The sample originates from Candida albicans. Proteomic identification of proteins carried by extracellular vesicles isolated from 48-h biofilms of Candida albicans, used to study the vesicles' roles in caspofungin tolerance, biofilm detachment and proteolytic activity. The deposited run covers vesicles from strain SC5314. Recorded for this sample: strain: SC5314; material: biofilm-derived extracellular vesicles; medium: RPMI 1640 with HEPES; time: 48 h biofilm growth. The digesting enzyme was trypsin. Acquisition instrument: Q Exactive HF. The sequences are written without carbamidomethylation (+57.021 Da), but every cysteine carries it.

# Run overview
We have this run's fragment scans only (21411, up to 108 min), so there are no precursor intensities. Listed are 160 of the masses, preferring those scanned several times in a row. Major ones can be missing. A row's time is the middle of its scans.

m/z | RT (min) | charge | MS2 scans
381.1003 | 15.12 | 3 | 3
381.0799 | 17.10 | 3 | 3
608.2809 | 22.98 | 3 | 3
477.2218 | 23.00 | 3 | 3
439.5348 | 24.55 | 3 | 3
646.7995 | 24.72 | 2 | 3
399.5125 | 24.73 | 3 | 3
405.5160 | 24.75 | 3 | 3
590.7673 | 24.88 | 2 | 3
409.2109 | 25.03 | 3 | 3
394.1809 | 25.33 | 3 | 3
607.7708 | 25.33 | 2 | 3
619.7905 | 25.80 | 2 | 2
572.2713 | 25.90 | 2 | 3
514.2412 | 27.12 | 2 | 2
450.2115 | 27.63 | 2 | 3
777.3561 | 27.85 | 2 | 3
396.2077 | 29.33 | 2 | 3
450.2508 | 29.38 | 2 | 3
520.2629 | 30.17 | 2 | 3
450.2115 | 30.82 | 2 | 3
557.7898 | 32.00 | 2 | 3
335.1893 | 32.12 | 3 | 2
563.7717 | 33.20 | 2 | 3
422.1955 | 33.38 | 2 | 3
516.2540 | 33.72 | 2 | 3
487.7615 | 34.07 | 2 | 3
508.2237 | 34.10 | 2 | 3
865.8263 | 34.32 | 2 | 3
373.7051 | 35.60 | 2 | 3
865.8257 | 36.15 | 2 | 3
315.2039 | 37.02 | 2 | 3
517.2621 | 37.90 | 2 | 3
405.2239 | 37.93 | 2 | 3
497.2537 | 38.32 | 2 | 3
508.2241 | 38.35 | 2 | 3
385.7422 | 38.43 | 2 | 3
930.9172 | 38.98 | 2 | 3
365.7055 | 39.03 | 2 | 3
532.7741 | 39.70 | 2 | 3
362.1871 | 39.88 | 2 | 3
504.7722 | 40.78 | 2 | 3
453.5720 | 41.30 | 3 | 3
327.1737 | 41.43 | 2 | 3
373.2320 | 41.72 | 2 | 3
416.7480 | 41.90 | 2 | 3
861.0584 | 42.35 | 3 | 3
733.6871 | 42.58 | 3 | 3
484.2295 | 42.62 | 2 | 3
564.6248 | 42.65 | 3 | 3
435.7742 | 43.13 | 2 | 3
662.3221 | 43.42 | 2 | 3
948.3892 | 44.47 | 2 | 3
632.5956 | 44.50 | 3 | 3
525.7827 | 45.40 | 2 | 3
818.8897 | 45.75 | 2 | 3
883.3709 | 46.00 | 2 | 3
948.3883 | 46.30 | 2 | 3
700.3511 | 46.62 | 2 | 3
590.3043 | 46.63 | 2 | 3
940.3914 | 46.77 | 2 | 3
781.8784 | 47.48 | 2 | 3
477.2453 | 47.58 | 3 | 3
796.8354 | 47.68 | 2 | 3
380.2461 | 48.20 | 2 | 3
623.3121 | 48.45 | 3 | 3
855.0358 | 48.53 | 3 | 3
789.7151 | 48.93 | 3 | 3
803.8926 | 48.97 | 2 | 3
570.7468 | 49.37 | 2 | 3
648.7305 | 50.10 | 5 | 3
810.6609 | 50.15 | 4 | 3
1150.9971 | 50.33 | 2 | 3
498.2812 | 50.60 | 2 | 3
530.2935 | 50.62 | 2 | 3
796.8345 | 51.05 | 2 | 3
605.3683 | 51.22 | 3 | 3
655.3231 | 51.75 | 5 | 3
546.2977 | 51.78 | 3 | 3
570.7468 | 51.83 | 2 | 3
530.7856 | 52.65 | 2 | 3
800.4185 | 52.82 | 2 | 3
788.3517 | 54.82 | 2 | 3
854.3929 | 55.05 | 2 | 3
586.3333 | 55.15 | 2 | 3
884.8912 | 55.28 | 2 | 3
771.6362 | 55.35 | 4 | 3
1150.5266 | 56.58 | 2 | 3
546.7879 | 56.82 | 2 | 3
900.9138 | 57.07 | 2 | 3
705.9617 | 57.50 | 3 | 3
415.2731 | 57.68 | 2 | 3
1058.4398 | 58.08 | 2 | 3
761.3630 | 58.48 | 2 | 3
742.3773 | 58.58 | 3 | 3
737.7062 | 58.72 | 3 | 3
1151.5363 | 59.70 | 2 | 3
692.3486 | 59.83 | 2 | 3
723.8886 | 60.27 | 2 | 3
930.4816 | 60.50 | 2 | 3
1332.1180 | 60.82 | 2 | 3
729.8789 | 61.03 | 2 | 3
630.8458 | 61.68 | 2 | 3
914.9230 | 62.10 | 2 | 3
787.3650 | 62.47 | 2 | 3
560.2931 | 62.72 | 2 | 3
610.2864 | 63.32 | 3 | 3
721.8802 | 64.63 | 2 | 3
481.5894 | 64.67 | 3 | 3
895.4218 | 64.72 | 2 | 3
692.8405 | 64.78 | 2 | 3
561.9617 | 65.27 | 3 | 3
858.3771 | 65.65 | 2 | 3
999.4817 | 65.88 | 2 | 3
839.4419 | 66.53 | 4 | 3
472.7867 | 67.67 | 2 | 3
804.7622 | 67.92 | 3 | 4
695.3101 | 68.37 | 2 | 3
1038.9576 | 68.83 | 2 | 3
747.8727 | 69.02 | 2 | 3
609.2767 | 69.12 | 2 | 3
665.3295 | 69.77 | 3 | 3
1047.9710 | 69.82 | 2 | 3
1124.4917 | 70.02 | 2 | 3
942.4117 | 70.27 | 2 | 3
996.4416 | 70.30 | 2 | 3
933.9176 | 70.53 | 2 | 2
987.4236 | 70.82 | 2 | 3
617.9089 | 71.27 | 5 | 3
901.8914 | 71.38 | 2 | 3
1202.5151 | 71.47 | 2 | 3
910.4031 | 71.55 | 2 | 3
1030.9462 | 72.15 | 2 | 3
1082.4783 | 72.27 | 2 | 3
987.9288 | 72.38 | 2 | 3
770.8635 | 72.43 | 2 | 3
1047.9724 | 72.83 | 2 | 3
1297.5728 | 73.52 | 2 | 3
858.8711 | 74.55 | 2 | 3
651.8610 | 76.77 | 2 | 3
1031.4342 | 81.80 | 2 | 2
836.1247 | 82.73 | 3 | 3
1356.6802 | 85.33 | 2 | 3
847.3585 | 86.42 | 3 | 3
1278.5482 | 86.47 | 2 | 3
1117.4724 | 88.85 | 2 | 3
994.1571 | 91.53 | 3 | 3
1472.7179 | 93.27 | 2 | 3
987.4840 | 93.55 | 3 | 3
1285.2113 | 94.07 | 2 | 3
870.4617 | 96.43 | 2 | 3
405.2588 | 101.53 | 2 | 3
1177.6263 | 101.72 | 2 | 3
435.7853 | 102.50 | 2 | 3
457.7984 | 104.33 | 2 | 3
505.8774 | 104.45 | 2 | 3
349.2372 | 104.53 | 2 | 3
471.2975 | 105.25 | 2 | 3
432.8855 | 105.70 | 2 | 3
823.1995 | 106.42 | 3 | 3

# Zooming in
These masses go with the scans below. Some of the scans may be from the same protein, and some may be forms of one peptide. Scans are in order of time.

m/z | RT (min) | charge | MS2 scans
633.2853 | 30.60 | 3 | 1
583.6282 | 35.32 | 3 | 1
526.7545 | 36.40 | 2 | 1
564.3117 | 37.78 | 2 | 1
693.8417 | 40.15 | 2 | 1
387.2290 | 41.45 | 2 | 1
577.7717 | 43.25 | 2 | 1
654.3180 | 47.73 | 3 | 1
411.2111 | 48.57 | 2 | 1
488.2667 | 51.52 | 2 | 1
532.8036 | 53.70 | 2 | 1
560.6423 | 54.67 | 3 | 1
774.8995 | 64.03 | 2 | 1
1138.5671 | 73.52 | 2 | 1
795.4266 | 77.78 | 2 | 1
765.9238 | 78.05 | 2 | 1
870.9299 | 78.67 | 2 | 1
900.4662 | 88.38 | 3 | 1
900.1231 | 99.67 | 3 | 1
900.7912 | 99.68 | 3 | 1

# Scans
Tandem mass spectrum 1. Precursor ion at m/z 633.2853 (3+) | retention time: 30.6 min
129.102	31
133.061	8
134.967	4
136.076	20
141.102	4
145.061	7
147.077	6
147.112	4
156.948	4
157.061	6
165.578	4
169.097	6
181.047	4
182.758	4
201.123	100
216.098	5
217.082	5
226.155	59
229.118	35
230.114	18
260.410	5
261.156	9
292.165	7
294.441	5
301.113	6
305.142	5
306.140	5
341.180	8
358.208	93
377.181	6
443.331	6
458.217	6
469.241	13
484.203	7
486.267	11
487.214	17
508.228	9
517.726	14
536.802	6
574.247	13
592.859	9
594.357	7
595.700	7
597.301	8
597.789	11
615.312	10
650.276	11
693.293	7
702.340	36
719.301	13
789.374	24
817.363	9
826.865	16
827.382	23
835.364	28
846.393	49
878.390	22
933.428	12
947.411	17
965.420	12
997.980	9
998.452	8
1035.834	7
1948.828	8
Interpreted peaks:
- y1, 133.061
- y2, 261.156
- y3, 358.208
- y4, 486.267
- y5, 615.312
- y6, 702.340
- y7, 789.374
- y8, 846.393
- y9, 933.428
- y16²⁺, 835.364
- b2, 229.118
- b8, 878.390
- b9, 965.420
- y3-NH3, 341.180
- y4-NH3, 469.241
- y5-H2O, 597.301
- b9-H2O, 947.411
- b10-H2O²⁺, 517.726
- a2, 201.123
- internal-SG, 145.061
- internal-ES, 217.082
- internal-PK, 226.155
- internal-YK, 292.165
- Y immonium, 136.076
Proposed sequence: DLYKDGGESSGSSEQPKN 99%

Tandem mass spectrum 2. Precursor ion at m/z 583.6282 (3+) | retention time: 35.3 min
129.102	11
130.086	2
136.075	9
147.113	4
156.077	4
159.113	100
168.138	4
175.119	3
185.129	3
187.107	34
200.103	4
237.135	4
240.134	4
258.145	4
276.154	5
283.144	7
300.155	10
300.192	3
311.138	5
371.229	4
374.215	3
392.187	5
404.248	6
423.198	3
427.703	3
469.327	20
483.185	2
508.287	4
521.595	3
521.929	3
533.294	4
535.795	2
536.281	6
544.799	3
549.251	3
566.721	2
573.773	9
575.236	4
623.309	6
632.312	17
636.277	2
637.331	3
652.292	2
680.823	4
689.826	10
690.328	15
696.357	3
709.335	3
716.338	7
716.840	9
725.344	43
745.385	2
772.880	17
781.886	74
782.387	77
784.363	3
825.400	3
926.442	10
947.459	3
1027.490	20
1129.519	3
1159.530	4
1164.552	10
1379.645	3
Interpreted peaks:
- y1, 147.113
- y2, 276.154
- y3, 404.248
- y4, 533.294
- y5, 696.357
- y6, 825.400
- y7, 926.442
- y8, 1027.490
- y9, 1164.552
- y10²⁺, 632.312
- y11²⁺, 689.826
- y12²⁺, 725.344
- y13²⁺, 781.886
- y13³⁺, 521.595
- b2, 187.107
- b3, 300.192
- b4, 371.229
- y1-H2O, 129.102
- y1-NH3, 130.086
- y2-H2O, 258.145
- y9-H2O²⁺, 573.773
- y10-H2O²⁺, 623.309
- y11-H2O²⁺, 680.823
- y12-H2O²⁺, 716.338
- y13-H2O²⁺, 772.880
- a2, 159.113
- internal-IA, 185.129
- internal-VH, 237.135
- internal-IAD, 300.155
- internal-ADVH, 423.198
- Y immonium, 136.075
- y13³⁺+i, 521.929
- y11²⁺+i, 690.328
- y12-H2O²⁺+i, 716.840
- y13²⁺+i, 782.387
Proposed sequence: SVIADVHTTEYEKEK 99%

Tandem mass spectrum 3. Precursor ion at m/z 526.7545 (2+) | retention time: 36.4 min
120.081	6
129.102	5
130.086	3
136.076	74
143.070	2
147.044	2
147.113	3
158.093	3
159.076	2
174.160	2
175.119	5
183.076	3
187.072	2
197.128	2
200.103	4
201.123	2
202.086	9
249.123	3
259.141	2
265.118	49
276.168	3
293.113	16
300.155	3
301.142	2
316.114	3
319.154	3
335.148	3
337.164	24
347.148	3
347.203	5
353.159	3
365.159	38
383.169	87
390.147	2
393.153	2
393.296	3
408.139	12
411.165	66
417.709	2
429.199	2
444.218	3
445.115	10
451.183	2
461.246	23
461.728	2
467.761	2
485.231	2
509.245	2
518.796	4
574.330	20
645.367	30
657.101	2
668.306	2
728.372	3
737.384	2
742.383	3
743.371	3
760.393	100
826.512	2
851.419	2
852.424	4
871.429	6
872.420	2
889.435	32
Interpreted peaks:
- y1, 175.119
- y2, 276.168
- y3, 347.203
- y4, 461.246
- y5, 574.330
- y6, 645.367
- y7, 760.393
- y8, 889.435
- b2, 293.113
- b3, 408.139
- y1-NH3, 158.093
- y2-NH3, 259.141
- y4-NH3, 444.218
- y7-H2O, 742.383
- y7-NH3, 743.371
- y8-H2O, 871.429
- a2, 265.118
- internal-DA-CO, 159.076
- internal-DA, 187.072
- internal-DAL, 300.155
- internal-EDA, 316.114
- internal-EDAL, 429.199
- Y immonium, 136.076
Proposed sequence: YEDALNATR 99%

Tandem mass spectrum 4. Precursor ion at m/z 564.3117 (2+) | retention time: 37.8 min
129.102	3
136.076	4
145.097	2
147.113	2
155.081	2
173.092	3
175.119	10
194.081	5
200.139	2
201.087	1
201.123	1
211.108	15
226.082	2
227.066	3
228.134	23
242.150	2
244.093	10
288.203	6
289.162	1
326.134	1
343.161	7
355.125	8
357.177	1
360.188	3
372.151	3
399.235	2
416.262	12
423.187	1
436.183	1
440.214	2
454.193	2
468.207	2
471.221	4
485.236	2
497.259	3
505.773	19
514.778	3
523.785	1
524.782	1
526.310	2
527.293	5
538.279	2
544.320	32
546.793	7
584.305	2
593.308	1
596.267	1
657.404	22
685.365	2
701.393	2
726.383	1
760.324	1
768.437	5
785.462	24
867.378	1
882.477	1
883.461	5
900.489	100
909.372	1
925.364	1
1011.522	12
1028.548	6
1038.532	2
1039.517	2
Interpreted peaks:
- y1, 175.119
- y2, 288.203
- y3, 416.262
- y4, 544.320
- y5, 657.404
- y6, 785.462
- y7, 900.489
- y8, 1028.548
- y8²⁺, 514.778
- b2, 228.134
- b3, 343.161
- b4, 471.221
- b5, 584.305
- y3-NH3, 399.235
- y4-H2O, 526.310
- y4-NH3, 527.293
- y6-NH3, 768.437
- y7-H2O, 882.477
- y7-NH3, 883.461
- y8-NH3, 1011.522
- y8-H2O²⁺, 505.773
- b2-NH3, 211.108
- b3-NH3, 326.134
- b4-NH3, 454.193
- a2, 200.139
- internal-QI, 242.150
- internal-QD, 244.093
- internal-DQI, 357.177
- internal-QDQ, 372.151
- internal-QDQI, 485.236
Proposed sequence: VQDQIQQLR 99%

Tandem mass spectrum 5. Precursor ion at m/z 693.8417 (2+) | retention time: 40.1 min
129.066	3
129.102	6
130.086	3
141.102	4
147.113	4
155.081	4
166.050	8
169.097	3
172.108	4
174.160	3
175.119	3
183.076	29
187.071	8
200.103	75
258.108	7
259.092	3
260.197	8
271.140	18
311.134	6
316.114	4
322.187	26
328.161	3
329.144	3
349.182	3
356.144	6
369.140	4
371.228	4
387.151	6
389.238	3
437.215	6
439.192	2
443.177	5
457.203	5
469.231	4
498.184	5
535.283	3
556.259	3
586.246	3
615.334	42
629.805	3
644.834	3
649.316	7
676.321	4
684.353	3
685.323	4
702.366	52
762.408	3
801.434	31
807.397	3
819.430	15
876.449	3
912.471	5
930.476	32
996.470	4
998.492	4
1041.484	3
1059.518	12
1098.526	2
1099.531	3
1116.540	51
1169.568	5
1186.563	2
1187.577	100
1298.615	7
Interpreted peaks:
- y1, 147.113
- y2, 260.197
- y3, 389.238
- y5, 615.334
- y6, 702.366
- y7, 801.434
- y8, 930.476
- y9, 1059.518
- y10, 1116.540
- y11, 1187.577
- b2, 200.103
- b3, 271.140
- b4, 328.161
- b5, 457.203
- b6, 586.246
- y1-H2O, 129.102
- y1-NH3, 130.086
- y3-H2O, 371.228
- y6-H2O, 684.353
- y8-H2O, 912.471
- y10-H2O, 1098.526
- y11-H2O, 1169.568
- y12-NH3, 1298.615
- y12-H2O²⁺, 649.316
- b2-NH3, 183.076
- b4-NH3, 311.134
- b5-H2O, 439.192
- a2, 172.108
- internal-AG, 129.066
- internal-GE, 187.071
- internal-AGE, 258.108
- internal-EE, 259.092
- internal-GEE, 316.114
- internal-PEE, 356.144
- internal-AGEE, 387.151
- internal-SPEE, 443.177
- internal-PEEL, 469.231
- y10-H2O+i, 1099.531
Proposed sequence: AQAGEEVSPEELK 99%

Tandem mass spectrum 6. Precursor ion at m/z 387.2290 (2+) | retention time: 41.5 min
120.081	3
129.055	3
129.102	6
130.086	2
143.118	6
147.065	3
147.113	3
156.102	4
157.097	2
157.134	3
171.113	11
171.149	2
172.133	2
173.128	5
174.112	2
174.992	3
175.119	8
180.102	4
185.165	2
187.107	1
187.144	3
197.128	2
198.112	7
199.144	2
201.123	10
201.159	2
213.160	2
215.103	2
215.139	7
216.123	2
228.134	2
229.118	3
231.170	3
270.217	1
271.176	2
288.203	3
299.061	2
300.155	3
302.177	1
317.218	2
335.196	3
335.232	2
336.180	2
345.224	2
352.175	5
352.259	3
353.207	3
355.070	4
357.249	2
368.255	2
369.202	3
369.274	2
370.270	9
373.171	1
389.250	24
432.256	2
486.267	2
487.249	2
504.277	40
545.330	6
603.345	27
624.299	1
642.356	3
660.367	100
Interpreted peaks:
- y1, 175.119
- y2, 288.203
- y3, 389.250
- y4, 504.277
- y5, 603.345
- y5²⁺, 302.177
- y6, 660.367
- b2, 171.113
- y2-NH3, 271.176
- y4-H2O, 486.267
- y4-NH3, 487.249
- y6-H2O, 642.356
- a2, 143.118
- internal-GV-CO, 129.102
- internal-GV, 157.097
- internal-VD-CO, 187.107
- internal-TI-CO, 187.144
- internal-TI-H2O, 197.128
- internal-VD, 215.103
- internal-TI, 215.139
- internal-GVDT, 373.171
Proposed sequence: LGVDTIR 99%

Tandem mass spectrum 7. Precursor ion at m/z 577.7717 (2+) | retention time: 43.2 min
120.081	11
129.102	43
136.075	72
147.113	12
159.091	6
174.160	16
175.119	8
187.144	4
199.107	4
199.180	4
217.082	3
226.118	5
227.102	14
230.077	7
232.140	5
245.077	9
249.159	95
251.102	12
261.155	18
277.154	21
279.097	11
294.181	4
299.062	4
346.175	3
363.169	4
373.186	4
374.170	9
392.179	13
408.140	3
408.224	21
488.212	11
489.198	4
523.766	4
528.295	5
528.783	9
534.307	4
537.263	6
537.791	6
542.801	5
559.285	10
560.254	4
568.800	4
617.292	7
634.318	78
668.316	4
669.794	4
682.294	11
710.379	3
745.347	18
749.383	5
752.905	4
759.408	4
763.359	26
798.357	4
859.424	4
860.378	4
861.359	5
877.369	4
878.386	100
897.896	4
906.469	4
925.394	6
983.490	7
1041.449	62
Interpreted peaks:
- y1, 147.113
- y2, 261.155
- y3, 408.224
- y4, 537.263
- y5, 634.318
- y6, 763.359
- y7, 878.386
- y8, 1041.449
- b2, 277.154
- b3, 392.179
- y1-H2O, 129.102
- y5-NH3, 617.292
- y6-H2O, 745.347
- y7-H2O, 860.378
- y7-NH3, 861.359
- b3-H2O, 374.170
- a2, 249.159
- internal-EP-CO, 199.107
- internal-DE-CO, 217.082
- internal-EP, 227.102
- internal-DE, 245.077
- internal-YD-CO, 251.102
- internal-YD, 279.097
- internal-YDE, 408.140
- internal-PEFN, 488.212
- F immonium, 120.081
- Y immonium, 136.075
Proposed sequence: IYDEPEFNK 99%

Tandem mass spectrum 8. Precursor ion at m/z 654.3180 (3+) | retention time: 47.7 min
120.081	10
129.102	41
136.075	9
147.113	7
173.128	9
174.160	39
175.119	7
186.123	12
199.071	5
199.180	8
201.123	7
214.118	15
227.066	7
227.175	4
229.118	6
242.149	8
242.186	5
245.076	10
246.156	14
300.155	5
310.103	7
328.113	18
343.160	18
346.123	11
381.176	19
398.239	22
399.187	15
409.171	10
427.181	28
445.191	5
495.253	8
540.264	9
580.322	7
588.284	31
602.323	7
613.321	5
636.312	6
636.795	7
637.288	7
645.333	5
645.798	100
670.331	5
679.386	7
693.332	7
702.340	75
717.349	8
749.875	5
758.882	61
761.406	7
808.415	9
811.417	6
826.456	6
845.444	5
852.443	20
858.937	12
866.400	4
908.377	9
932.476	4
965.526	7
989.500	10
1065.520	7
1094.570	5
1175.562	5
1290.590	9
Interpreted peaks:
- y1, 175.119
- y2, 246.156
- y5, 602.323
- y6, 717.349
- y7, 845.444
- y8, 932.476
- y9, 989.500
- y9²⁺, 495.253
- y11, 1175.562
- y11²⁺, 588.284
- y12, 1290.590
- y12²⁺, 645.798
- y13²⁺, 702.340
- y14²⁺, 758.882
- y15²⁺, 808.415
- y16²⁺, 858.937
- b2, 245.076
- b3, 346.123
- b4, 445.191
- y12-H2O²⁺, 636.795
- y12-NH3²⁺, 637.288
- y13-H2O²⁺, 693.332
- y14-H2O²⁺, 749.875
- b2-H2O, 227.066
- b3-H2O, 328.113
- b4-H2O, 427.181
- b5-H2O, 540.264
- internal-TV-CO, 173.128
- internal-LL-CO, 199.180
- internal-TV, 201.123
- internal-LL, 227.175
- internal-LN(deam), 229.118
- internal-DNL, 343.160
Proposed sequence: EDTVLLN(deam)GEGSKDNLEAR 99%

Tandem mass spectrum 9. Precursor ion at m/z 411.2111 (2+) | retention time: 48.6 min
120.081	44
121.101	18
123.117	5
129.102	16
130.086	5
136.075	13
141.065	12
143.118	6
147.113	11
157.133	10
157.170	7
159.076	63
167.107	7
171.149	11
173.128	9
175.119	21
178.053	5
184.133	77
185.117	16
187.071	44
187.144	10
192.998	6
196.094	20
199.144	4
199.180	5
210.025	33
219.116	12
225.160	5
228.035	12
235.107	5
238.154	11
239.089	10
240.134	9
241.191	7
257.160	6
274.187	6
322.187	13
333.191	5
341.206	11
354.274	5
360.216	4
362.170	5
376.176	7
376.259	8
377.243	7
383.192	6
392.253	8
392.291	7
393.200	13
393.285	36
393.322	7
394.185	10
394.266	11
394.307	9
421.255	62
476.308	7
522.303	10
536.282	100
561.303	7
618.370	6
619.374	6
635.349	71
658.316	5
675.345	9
Interpreted peaks:
- y1, 175.119
- y2, 274.187
- y3, 421.255
- y4, 536.282
- y5, 635.349
- b2, 187.071
- y2-NH3, 257.160
- a2, 159.076
- internal-VDF, 362.170
- F immonium, 120.081
Proposed sequence: DAVDFVR 85%

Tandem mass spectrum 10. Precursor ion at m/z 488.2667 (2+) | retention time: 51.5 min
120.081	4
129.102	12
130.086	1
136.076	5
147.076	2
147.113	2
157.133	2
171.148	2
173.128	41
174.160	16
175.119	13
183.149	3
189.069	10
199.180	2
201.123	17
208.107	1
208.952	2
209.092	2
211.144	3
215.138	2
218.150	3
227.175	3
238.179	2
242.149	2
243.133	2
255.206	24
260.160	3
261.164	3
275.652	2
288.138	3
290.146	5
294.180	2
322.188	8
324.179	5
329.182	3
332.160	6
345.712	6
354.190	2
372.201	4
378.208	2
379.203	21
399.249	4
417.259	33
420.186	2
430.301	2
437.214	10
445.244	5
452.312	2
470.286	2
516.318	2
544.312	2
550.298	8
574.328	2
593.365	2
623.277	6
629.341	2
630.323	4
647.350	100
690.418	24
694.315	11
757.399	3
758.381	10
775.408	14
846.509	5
Interpreted peaks:
- y1, 175.119
- y2, 290.146
- y3, 437.214
- y4, 550.298
- y4²⁺, 275.652
- y5, 647.350
- y5²⁺, 324.179
- y6, 775.408
- b2, 201.123
- b3, 329.182
- y3-NH3, 420.186
- y5-H2O, 629.341
- y5-NH3, 630.323
- y6-H2O, 757.399
- y6-NH3, 758.381
- y6-H2O²⁺, 379.203
- a2, 173.128
- internal-PL-CO, 183.149
- internal-PL, 211.144
- internal-LQ, 242.149
- F immonium, 120.081
Proposed sequence: SLQPLFDR 99%

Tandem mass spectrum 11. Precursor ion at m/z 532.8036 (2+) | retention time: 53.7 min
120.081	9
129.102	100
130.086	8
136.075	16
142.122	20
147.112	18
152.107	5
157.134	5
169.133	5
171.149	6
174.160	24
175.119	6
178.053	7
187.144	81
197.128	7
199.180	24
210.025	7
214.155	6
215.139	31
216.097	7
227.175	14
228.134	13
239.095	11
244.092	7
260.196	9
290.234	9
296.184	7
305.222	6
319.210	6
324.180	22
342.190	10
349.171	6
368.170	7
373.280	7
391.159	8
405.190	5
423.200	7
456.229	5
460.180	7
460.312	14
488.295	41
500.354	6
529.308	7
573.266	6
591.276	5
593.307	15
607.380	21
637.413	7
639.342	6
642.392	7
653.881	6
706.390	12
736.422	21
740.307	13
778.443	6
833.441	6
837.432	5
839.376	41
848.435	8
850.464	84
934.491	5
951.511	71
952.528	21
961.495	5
Interpreted peaks:
- y1, 147.112
- y2, 260.196
- y3, 373.280
- y4, 460.312
- y5, 607.380
- y6, 736.422
- y7, 850.464
- y8, 951.511
- b2, 215.139
- y1-H2O, 129.102
- y1-NH3, 130.086
- y7-NH3, 833.441
- y8-NH3, 934.491
- b2-H2O, 197.128
- a2, 187.144
- internal-NEF, 391.159
- F immonium, 120.081
Proposed sequence: ITNEFSLIK 99%

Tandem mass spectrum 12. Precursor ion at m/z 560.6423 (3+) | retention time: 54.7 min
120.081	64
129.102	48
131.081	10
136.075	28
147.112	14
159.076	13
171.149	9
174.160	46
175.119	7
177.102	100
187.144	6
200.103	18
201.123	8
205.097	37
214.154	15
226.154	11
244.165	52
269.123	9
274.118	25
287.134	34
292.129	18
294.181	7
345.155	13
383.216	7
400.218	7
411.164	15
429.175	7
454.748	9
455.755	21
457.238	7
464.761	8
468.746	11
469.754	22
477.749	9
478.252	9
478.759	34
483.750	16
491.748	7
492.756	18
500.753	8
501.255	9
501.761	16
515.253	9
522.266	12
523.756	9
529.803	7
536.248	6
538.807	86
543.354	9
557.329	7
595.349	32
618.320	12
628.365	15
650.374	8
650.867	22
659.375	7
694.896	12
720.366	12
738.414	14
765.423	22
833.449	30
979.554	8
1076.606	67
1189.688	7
Interpreted peaks:
- y1, 147.112
- y2, 244.165
- y5, 557.329
- y6, 628.365
- y7, 765.423
- y7²⁺, 383.216
- y9, 979.554
- y10, 1076.606
- y10²⁺, 538.807
- y11, 1189.688
- y11²⁺, 595.349
- y12²⁺, 659.375
- y13²⁺, 694.896
- y14²⁺, 738.414
- b2, 205.097
- b3, 292.129
- y1-H2O, 129.102
- y2-H2O, 226.154
- y10-H2O²⁺, 529.803
- y12-H2O²⁺, 650.374
- y12-NH3²⁺, 650.867
- b3-H2O, 274.118
- b4-H2O, 345.155
- a2, 177.102
- internal-SA-CO, 131.081
- internal-SA, 159.076
- internal-AQ, 200.103
- internal-SAQ-H2O, 269.123
- internal-SAQ, 287.134
- internal-SAQL, 400.218
- F immonium, 120.081
Proposed sequence: GFSAQLPTIHAEALPK 99%

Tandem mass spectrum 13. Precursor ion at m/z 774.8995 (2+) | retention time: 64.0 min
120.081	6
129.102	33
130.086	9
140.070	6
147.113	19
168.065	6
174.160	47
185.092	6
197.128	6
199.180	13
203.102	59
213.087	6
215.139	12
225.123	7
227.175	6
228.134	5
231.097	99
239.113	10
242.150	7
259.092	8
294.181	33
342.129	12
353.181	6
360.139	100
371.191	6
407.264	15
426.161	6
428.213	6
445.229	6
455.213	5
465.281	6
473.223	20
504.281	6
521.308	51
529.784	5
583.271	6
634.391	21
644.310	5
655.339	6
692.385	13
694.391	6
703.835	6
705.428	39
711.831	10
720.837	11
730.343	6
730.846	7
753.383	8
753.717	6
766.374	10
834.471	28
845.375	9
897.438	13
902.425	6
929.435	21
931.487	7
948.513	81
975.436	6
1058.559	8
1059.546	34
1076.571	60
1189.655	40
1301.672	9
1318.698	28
Interpreted peaks:
- y1, 147.113
- y2, 294.181
- y3, 407.264
- y4, 521.308
- y5, 634.391
- y6, 705.428
- y7, 834.471
- y8, 948.513
- y9, 1076.571
- y10, 1189.655
- y11, 1318.698
- b2, 231.097
- b3, 360.139
- b4, 473.223
- y1-H2O, 129.102
- y1-NH3, 130.086
- y4-NH3, 504.281
- y8-NH3, 931.487
- y9-H2O, 1058.559
- y9-NH3, 1059.546
- y9-H2O²⁺, 529.784
- y11-NH3, 1301.672
- b2-H2O, 213.087
- b3-H2O, 342.129
- b4-H2O, 455.213
- b5-H2O, 583.271
- a2, 203.102
- a4, 445.229
- internal-IN, 228.134
- internal-LQ, 242.150
- internal-EE, 259.092
- internal-ELQ-H2O, 353.181
- internal-ELQ, 371.191
- internal-NEAI, 428.213
- F immonium, 120.081
Proposed sequence: TEELQNEAINLFK 99%

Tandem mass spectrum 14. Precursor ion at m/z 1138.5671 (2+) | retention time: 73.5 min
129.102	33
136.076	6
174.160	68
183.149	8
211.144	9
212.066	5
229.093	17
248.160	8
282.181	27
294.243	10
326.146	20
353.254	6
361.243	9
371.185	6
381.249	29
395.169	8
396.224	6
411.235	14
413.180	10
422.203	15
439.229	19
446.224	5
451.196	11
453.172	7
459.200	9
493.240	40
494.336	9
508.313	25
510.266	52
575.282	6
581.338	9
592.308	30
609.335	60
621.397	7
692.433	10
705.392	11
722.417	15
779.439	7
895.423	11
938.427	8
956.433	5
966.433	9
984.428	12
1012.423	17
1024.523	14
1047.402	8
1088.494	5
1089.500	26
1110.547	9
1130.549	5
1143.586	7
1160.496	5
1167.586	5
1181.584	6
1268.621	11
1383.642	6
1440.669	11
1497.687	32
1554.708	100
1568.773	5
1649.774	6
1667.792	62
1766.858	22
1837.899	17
Interpreted peaks:
- y2, 248.160
- y3, 361.243
- y4, 508.313
- y5, 621.397
- y6, 692.433
- y9, 1110.547
- y10, 1181.584
- y11, 1268.621
- y12, 1383.642
- y13, 1440.669
- y14, 1497.687
- y15, 1554.708
- y16, 1667.792
- y17, 1766.858
- y18, 1837.899
- y20²⁺, 1024.523
- b2, 229.093
- b3, 326.146
- b4, 439.229
- b5, 510.266
- b6, 609.335
- b7, 722.417
- b8, 779.439
- y1-H2O, 129.102
- y16-H2O, 1649.774
- b2-NH3, 212.066
- b4-NH3, 422.203
- b5-NH3, 493.240
- b6-NH3, 592.308
- b7-NH3, 705.392
- a4, 411.235
- a6, 581.338
- internal-PL-CO, 183.149
- internal-PL, 211.144
- internal-PLA, 282.181
- internal-PLAV, 381.249
- internal-NPLA, 396.224
- internal-PLAVI, 494.336
Proposed sequence: NNPLAVIGGGDSACEEAIFLTK 99%

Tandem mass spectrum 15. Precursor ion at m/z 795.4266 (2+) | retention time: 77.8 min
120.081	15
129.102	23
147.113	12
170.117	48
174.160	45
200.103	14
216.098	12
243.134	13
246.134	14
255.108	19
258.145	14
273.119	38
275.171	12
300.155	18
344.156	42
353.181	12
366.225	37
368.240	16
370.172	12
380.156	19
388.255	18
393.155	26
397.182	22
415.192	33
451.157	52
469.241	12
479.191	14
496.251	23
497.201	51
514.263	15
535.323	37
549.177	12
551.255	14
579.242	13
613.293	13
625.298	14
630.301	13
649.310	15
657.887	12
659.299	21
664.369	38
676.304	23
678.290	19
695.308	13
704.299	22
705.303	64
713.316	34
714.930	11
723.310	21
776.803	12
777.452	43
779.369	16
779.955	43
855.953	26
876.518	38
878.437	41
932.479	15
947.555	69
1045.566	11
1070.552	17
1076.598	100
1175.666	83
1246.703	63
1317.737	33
Interpreted peaks:
- y1, 147.113
- y2, 275.171
- y3, 388.255
- y4, 535.323
- y5, 664.369
- y6, 777.452
- y7, 876.518
- y8, 947.555
- y9, 1076.598
- y10, 1175.666
- y11, 1246.703
- y12, 1317.737
- b3, 273.119
- b4, 344.156
- b5, 415.192
- b6, 514.263
- y1-H2O, 129.102
- y2-NH3, 258.145
- b3-H2O, 255.108
- b5-H2O, 397.182
- b6-H2O, 496.251
- b7-H2O, 625.298
- internal-QA, 200.103
- internal-SQ, 216.098
- internal-IE, 243.134
- internal-AVE, 300.155
- F immonium, 120.081
Proposed sequence: GSQAAVEAVIEFLQK 99%

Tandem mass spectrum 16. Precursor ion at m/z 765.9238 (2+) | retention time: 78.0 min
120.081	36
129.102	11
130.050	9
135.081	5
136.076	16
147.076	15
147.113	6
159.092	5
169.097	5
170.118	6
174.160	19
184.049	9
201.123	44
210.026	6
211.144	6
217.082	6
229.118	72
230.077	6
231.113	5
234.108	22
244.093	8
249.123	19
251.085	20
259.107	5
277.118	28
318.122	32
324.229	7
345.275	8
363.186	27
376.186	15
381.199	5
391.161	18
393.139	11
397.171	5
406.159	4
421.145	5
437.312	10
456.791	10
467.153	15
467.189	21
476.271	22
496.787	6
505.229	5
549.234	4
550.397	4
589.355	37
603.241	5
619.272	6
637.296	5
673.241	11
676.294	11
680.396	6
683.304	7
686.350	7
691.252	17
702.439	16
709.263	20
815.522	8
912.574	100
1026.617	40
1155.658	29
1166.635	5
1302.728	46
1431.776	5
Interpreted peaks:
- y1, 147.113
- y3, 363.186
- y4, 476.271
- y5, 589.355
- y6, 702.439
- y7, 815.522
- y8, 912.574
- y8²⁺, 456.791
- y9, 1026.617
- y10, 1155.658
- y11, 1302.728
- y12, 1431.776
- b2, 229.118
- b3, 376.186
- b4, 505.229
- b5, 619.272
- y1-H2O, 129.102
- a2, 201.123
- internal-PL, 211.144
- internal-SE, 217.082
- internal-EN, 244.093
- internal-EF-CO, 249.123
- internal-EF-H2O, 259.107
- internal-EF, 277.118
- internal-PLI, 324.229
- internal-FEN, 391.161
- internal-EFE, 406.159
- internal-PLIL, 437.312
- internal-PLILL, 550.397
- F immonium, 120.081
Proposed sequence: VEFENPLILLSEK 99%

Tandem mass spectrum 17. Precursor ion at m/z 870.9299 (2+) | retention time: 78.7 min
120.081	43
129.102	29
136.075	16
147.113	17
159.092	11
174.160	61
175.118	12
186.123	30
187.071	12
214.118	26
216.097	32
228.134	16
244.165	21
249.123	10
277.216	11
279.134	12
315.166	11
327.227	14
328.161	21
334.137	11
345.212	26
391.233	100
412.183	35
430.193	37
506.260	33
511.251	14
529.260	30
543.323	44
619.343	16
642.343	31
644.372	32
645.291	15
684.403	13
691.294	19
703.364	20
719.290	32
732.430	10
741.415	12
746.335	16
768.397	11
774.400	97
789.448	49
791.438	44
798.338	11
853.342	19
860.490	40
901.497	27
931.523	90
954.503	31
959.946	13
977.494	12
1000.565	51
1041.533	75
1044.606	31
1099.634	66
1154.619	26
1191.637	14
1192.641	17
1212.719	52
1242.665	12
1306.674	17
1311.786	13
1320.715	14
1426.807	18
Interpreted peaks:
- y1, 147.113
- y3, 391.233
- y4, 506.260
- y5, 619.343
- y6, 732.430
- y7, 789.448
- y8, 860.490
- y9, 931.523
- y10, 1044.606
- y11, 1191.637
- y12, 1306.674
- b2, 187.071
- b3, 334.137
- y1-H2O, 129.102
- y12-CH4SO, 1242.665
- b7-CH4SO, 746.335
- F immonium, 120.081
- y11+i, 1192.641
Proposed sequence: GEFTDM(ox)IAAGIIDPFK 99%

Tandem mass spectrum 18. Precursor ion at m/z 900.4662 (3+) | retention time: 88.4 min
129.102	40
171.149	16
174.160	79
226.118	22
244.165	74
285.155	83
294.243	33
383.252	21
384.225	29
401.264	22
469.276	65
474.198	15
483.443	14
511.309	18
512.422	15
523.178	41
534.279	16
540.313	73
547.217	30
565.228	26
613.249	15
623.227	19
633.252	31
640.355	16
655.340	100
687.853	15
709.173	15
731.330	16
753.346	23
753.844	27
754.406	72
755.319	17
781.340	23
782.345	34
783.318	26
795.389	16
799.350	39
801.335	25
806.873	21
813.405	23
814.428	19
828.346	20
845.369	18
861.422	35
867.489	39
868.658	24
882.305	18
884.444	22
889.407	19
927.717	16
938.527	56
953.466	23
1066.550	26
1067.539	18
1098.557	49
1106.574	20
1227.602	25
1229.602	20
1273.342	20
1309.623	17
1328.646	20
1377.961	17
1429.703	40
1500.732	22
Interpreted peaks:
- y2, 244.165
- y4, 469.276
- y5, 540.313
- y6, 655.340
- y7, 754.406
- y8, 867.489
- y9, 938.527
- y10, 1098.557
- y11, 1227.602
- y12, 1328.646
- y13, 1429.703
- y14, 1500.732
- b3, 285.155
- b4, 384.225
- b9, 813.405
- b10, 884.444
- y1-H2O, 129.102
- b9-H2O, 795.389
- b11-H2O, 953.466
- b12-H2O, 1066.550
- b12-NH3, 1067.539
- internal-PQ, 226.118
- internal-ECAI, 474.198
Proposed sequence: NGLVDASGVASLLATTECAIVDAPQPK with an M+2 precursor 99%

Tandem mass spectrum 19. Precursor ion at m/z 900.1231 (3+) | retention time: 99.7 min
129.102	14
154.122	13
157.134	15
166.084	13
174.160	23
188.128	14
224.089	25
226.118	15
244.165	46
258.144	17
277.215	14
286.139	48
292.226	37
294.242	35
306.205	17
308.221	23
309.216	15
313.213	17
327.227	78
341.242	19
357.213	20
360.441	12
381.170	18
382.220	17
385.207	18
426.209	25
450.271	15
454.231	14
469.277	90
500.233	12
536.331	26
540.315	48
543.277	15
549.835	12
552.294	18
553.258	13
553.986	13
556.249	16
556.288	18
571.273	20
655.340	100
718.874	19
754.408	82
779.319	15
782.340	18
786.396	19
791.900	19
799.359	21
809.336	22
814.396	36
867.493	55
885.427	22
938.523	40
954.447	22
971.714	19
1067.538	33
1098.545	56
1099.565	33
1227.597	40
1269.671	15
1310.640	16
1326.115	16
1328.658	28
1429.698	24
Interpreted peaks:
- y2, 244.165
- y4, 469.277
- y5, 540.315
- y6, 655.340
- y7, 754.408
- y8, 867.493
- y9, 938.523
- y10, 1098.545
- y11, 1227.597
- y12, 1328.658
- y13, 1429.698
- b3, 286.139
- b4, 385.207
- b5, 500.233
- b6, 571.273
- b9, 814.396
- b10, 885.427
- b14, 1269.671
- y1-H2O, 129.102
- y12-H2O, 1310.640
- b6-H2O, 553.258
- b11-H2O, 954.447
- b12-H2O, 1067.538
- a3, 258.144
- a4, 357.213
- a6, 543.277
- a9, 786.396
- internal-PQ, 226.118
Proposed sequence: N(deam)GLVDASGVASLLATTECAIVDAPQPK 98%

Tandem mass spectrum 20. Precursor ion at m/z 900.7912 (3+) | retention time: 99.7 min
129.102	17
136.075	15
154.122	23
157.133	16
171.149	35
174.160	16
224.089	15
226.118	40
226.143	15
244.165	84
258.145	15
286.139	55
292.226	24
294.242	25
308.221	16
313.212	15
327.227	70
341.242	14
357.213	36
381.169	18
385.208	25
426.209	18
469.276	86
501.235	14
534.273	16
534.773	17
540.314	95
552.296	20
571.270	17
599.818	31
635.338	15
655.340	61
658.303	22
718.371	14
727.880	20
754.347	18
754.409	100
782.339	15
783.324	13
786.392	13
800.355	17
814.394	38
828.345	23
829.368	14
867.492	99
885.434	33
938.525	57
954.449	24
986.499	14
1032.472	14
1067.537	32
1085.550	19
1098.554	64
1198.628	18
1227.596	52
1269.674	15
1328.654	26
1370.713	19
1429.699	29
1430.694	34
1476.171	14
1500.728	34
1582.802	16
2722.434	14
Interpreted peaks:
- y2, 244.165
- y4, 469.276
- y5, 540.314
- y6, 655.340
- y7, 754.409
- y8, 867.492
- y9, 938.525
- y10, 1098.554
- y11, 1227.596
- y12, 1328.654
- y13, 1429.699
- y14, 1500.728
- b3, 286.139
- b4, 385.208
- b6, 571.270
- b7, 658.303
- b9, 814.394
- b10, 885.434
- b12, 1085.550
- b13, 1198.628
- b14, 1269.674
- b15, 1370.713
- y1-H2O, 129.102
- b11-H2O, 954.449
- b12-H2O, 1067.537
- b17-H2O, 1582.802
- a3, 258.145
- a4, 357.213
- internal-PQ, 226.118
- y13+i, 1430.694
Proposed sequence: N(deam)GLVDASGVASLLATTECAIVDAPQPK with an M+2 precursor 90%

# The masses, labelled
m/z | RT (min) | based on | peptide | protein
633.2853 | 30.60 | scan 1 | DLYKDGGESSGSSEQPKN | SSC1
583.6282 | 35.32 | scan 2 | SVIADVHTTEYEKEK | HSP60
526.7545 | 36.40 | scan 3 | YEDALNATR | HSP60
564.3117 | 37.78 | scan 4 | VQDQIQQLR | SSC1
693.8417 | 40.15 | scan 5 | AQAGEEVSPEELK | SSC1
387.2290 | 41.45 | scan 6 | LGVDTIR | HSP60
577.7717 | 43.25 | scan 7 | IYDEPEFNK | HSP60
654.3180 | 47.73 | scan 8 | EDTVLLN(deam)GEGSKDNLEAR | HSP60
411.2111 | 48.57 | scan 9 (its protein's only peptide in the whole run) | DAVDFVR | RPN2 (rests on one peptide)
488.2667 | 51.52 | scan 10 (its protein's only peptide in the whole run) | SLQPLFDR | 10 kDa heat shock protein, mitochondrial (A0A1D8PFU8) (rests on one peptide)
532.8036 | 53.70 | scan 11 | ITNEFSLIK | Uncharacterized protein (Q5AF37)
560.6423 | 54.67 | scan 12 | GFSAQLPTIHAEALPK | Uncharacterized protein (Q5AF37)
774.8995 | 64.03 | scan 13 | TEELQNEAINLFK | SSC1
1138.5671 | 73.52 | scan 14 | NNPLAVIGGGDSACEEAIFLTK | TRR1
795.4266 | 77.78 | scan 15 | GSQAAVEAVIEFLQK | HSP60
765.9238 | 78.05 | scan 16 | VEFENPLILLSEK | HSP60
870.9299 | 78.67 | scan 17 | GEFTDM(ox)IAAGIIDPFK | HSP60
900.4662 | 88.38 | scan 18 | NGLVDASGVASLLATTECAIVDAPQPK with an M+2 precursor | HSP60
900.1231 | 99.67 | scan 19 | N(deam)GLVDASGVASLLATTECAIVDAPQPK | HSP60
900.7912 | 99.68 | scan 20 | N(deam)GLVDASGVASLLATTECAIVDAPQPK with an M+2 precursor | HSP60

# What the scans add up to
- Scans 1, 4, 5 and 13: 4 peptides of Heat shock protein SSC1, mitochondrial (SSC1, P83784). These scans cover residues 589-597, 603-615 and 618-648 of its 648 residues.
- Scans 2, 3, 6, 7, 8, 15, 16, 17, 18, 19 and 20: 9 peptides of Heat shock protein 60, mitochondrial (HSP60, O74261). These scans cover residues 135-149, 229-241, 344-361, 367-381, 413-421, 457-463, 488-496, 503-518 and 522-548 of its 566 residues.
- Scans 11 and 12: 2 peptides of Uncharacterized protein (CAALFM_C402340WA, Q5AF37). These scans cover residues 86-110 of its 127 residues.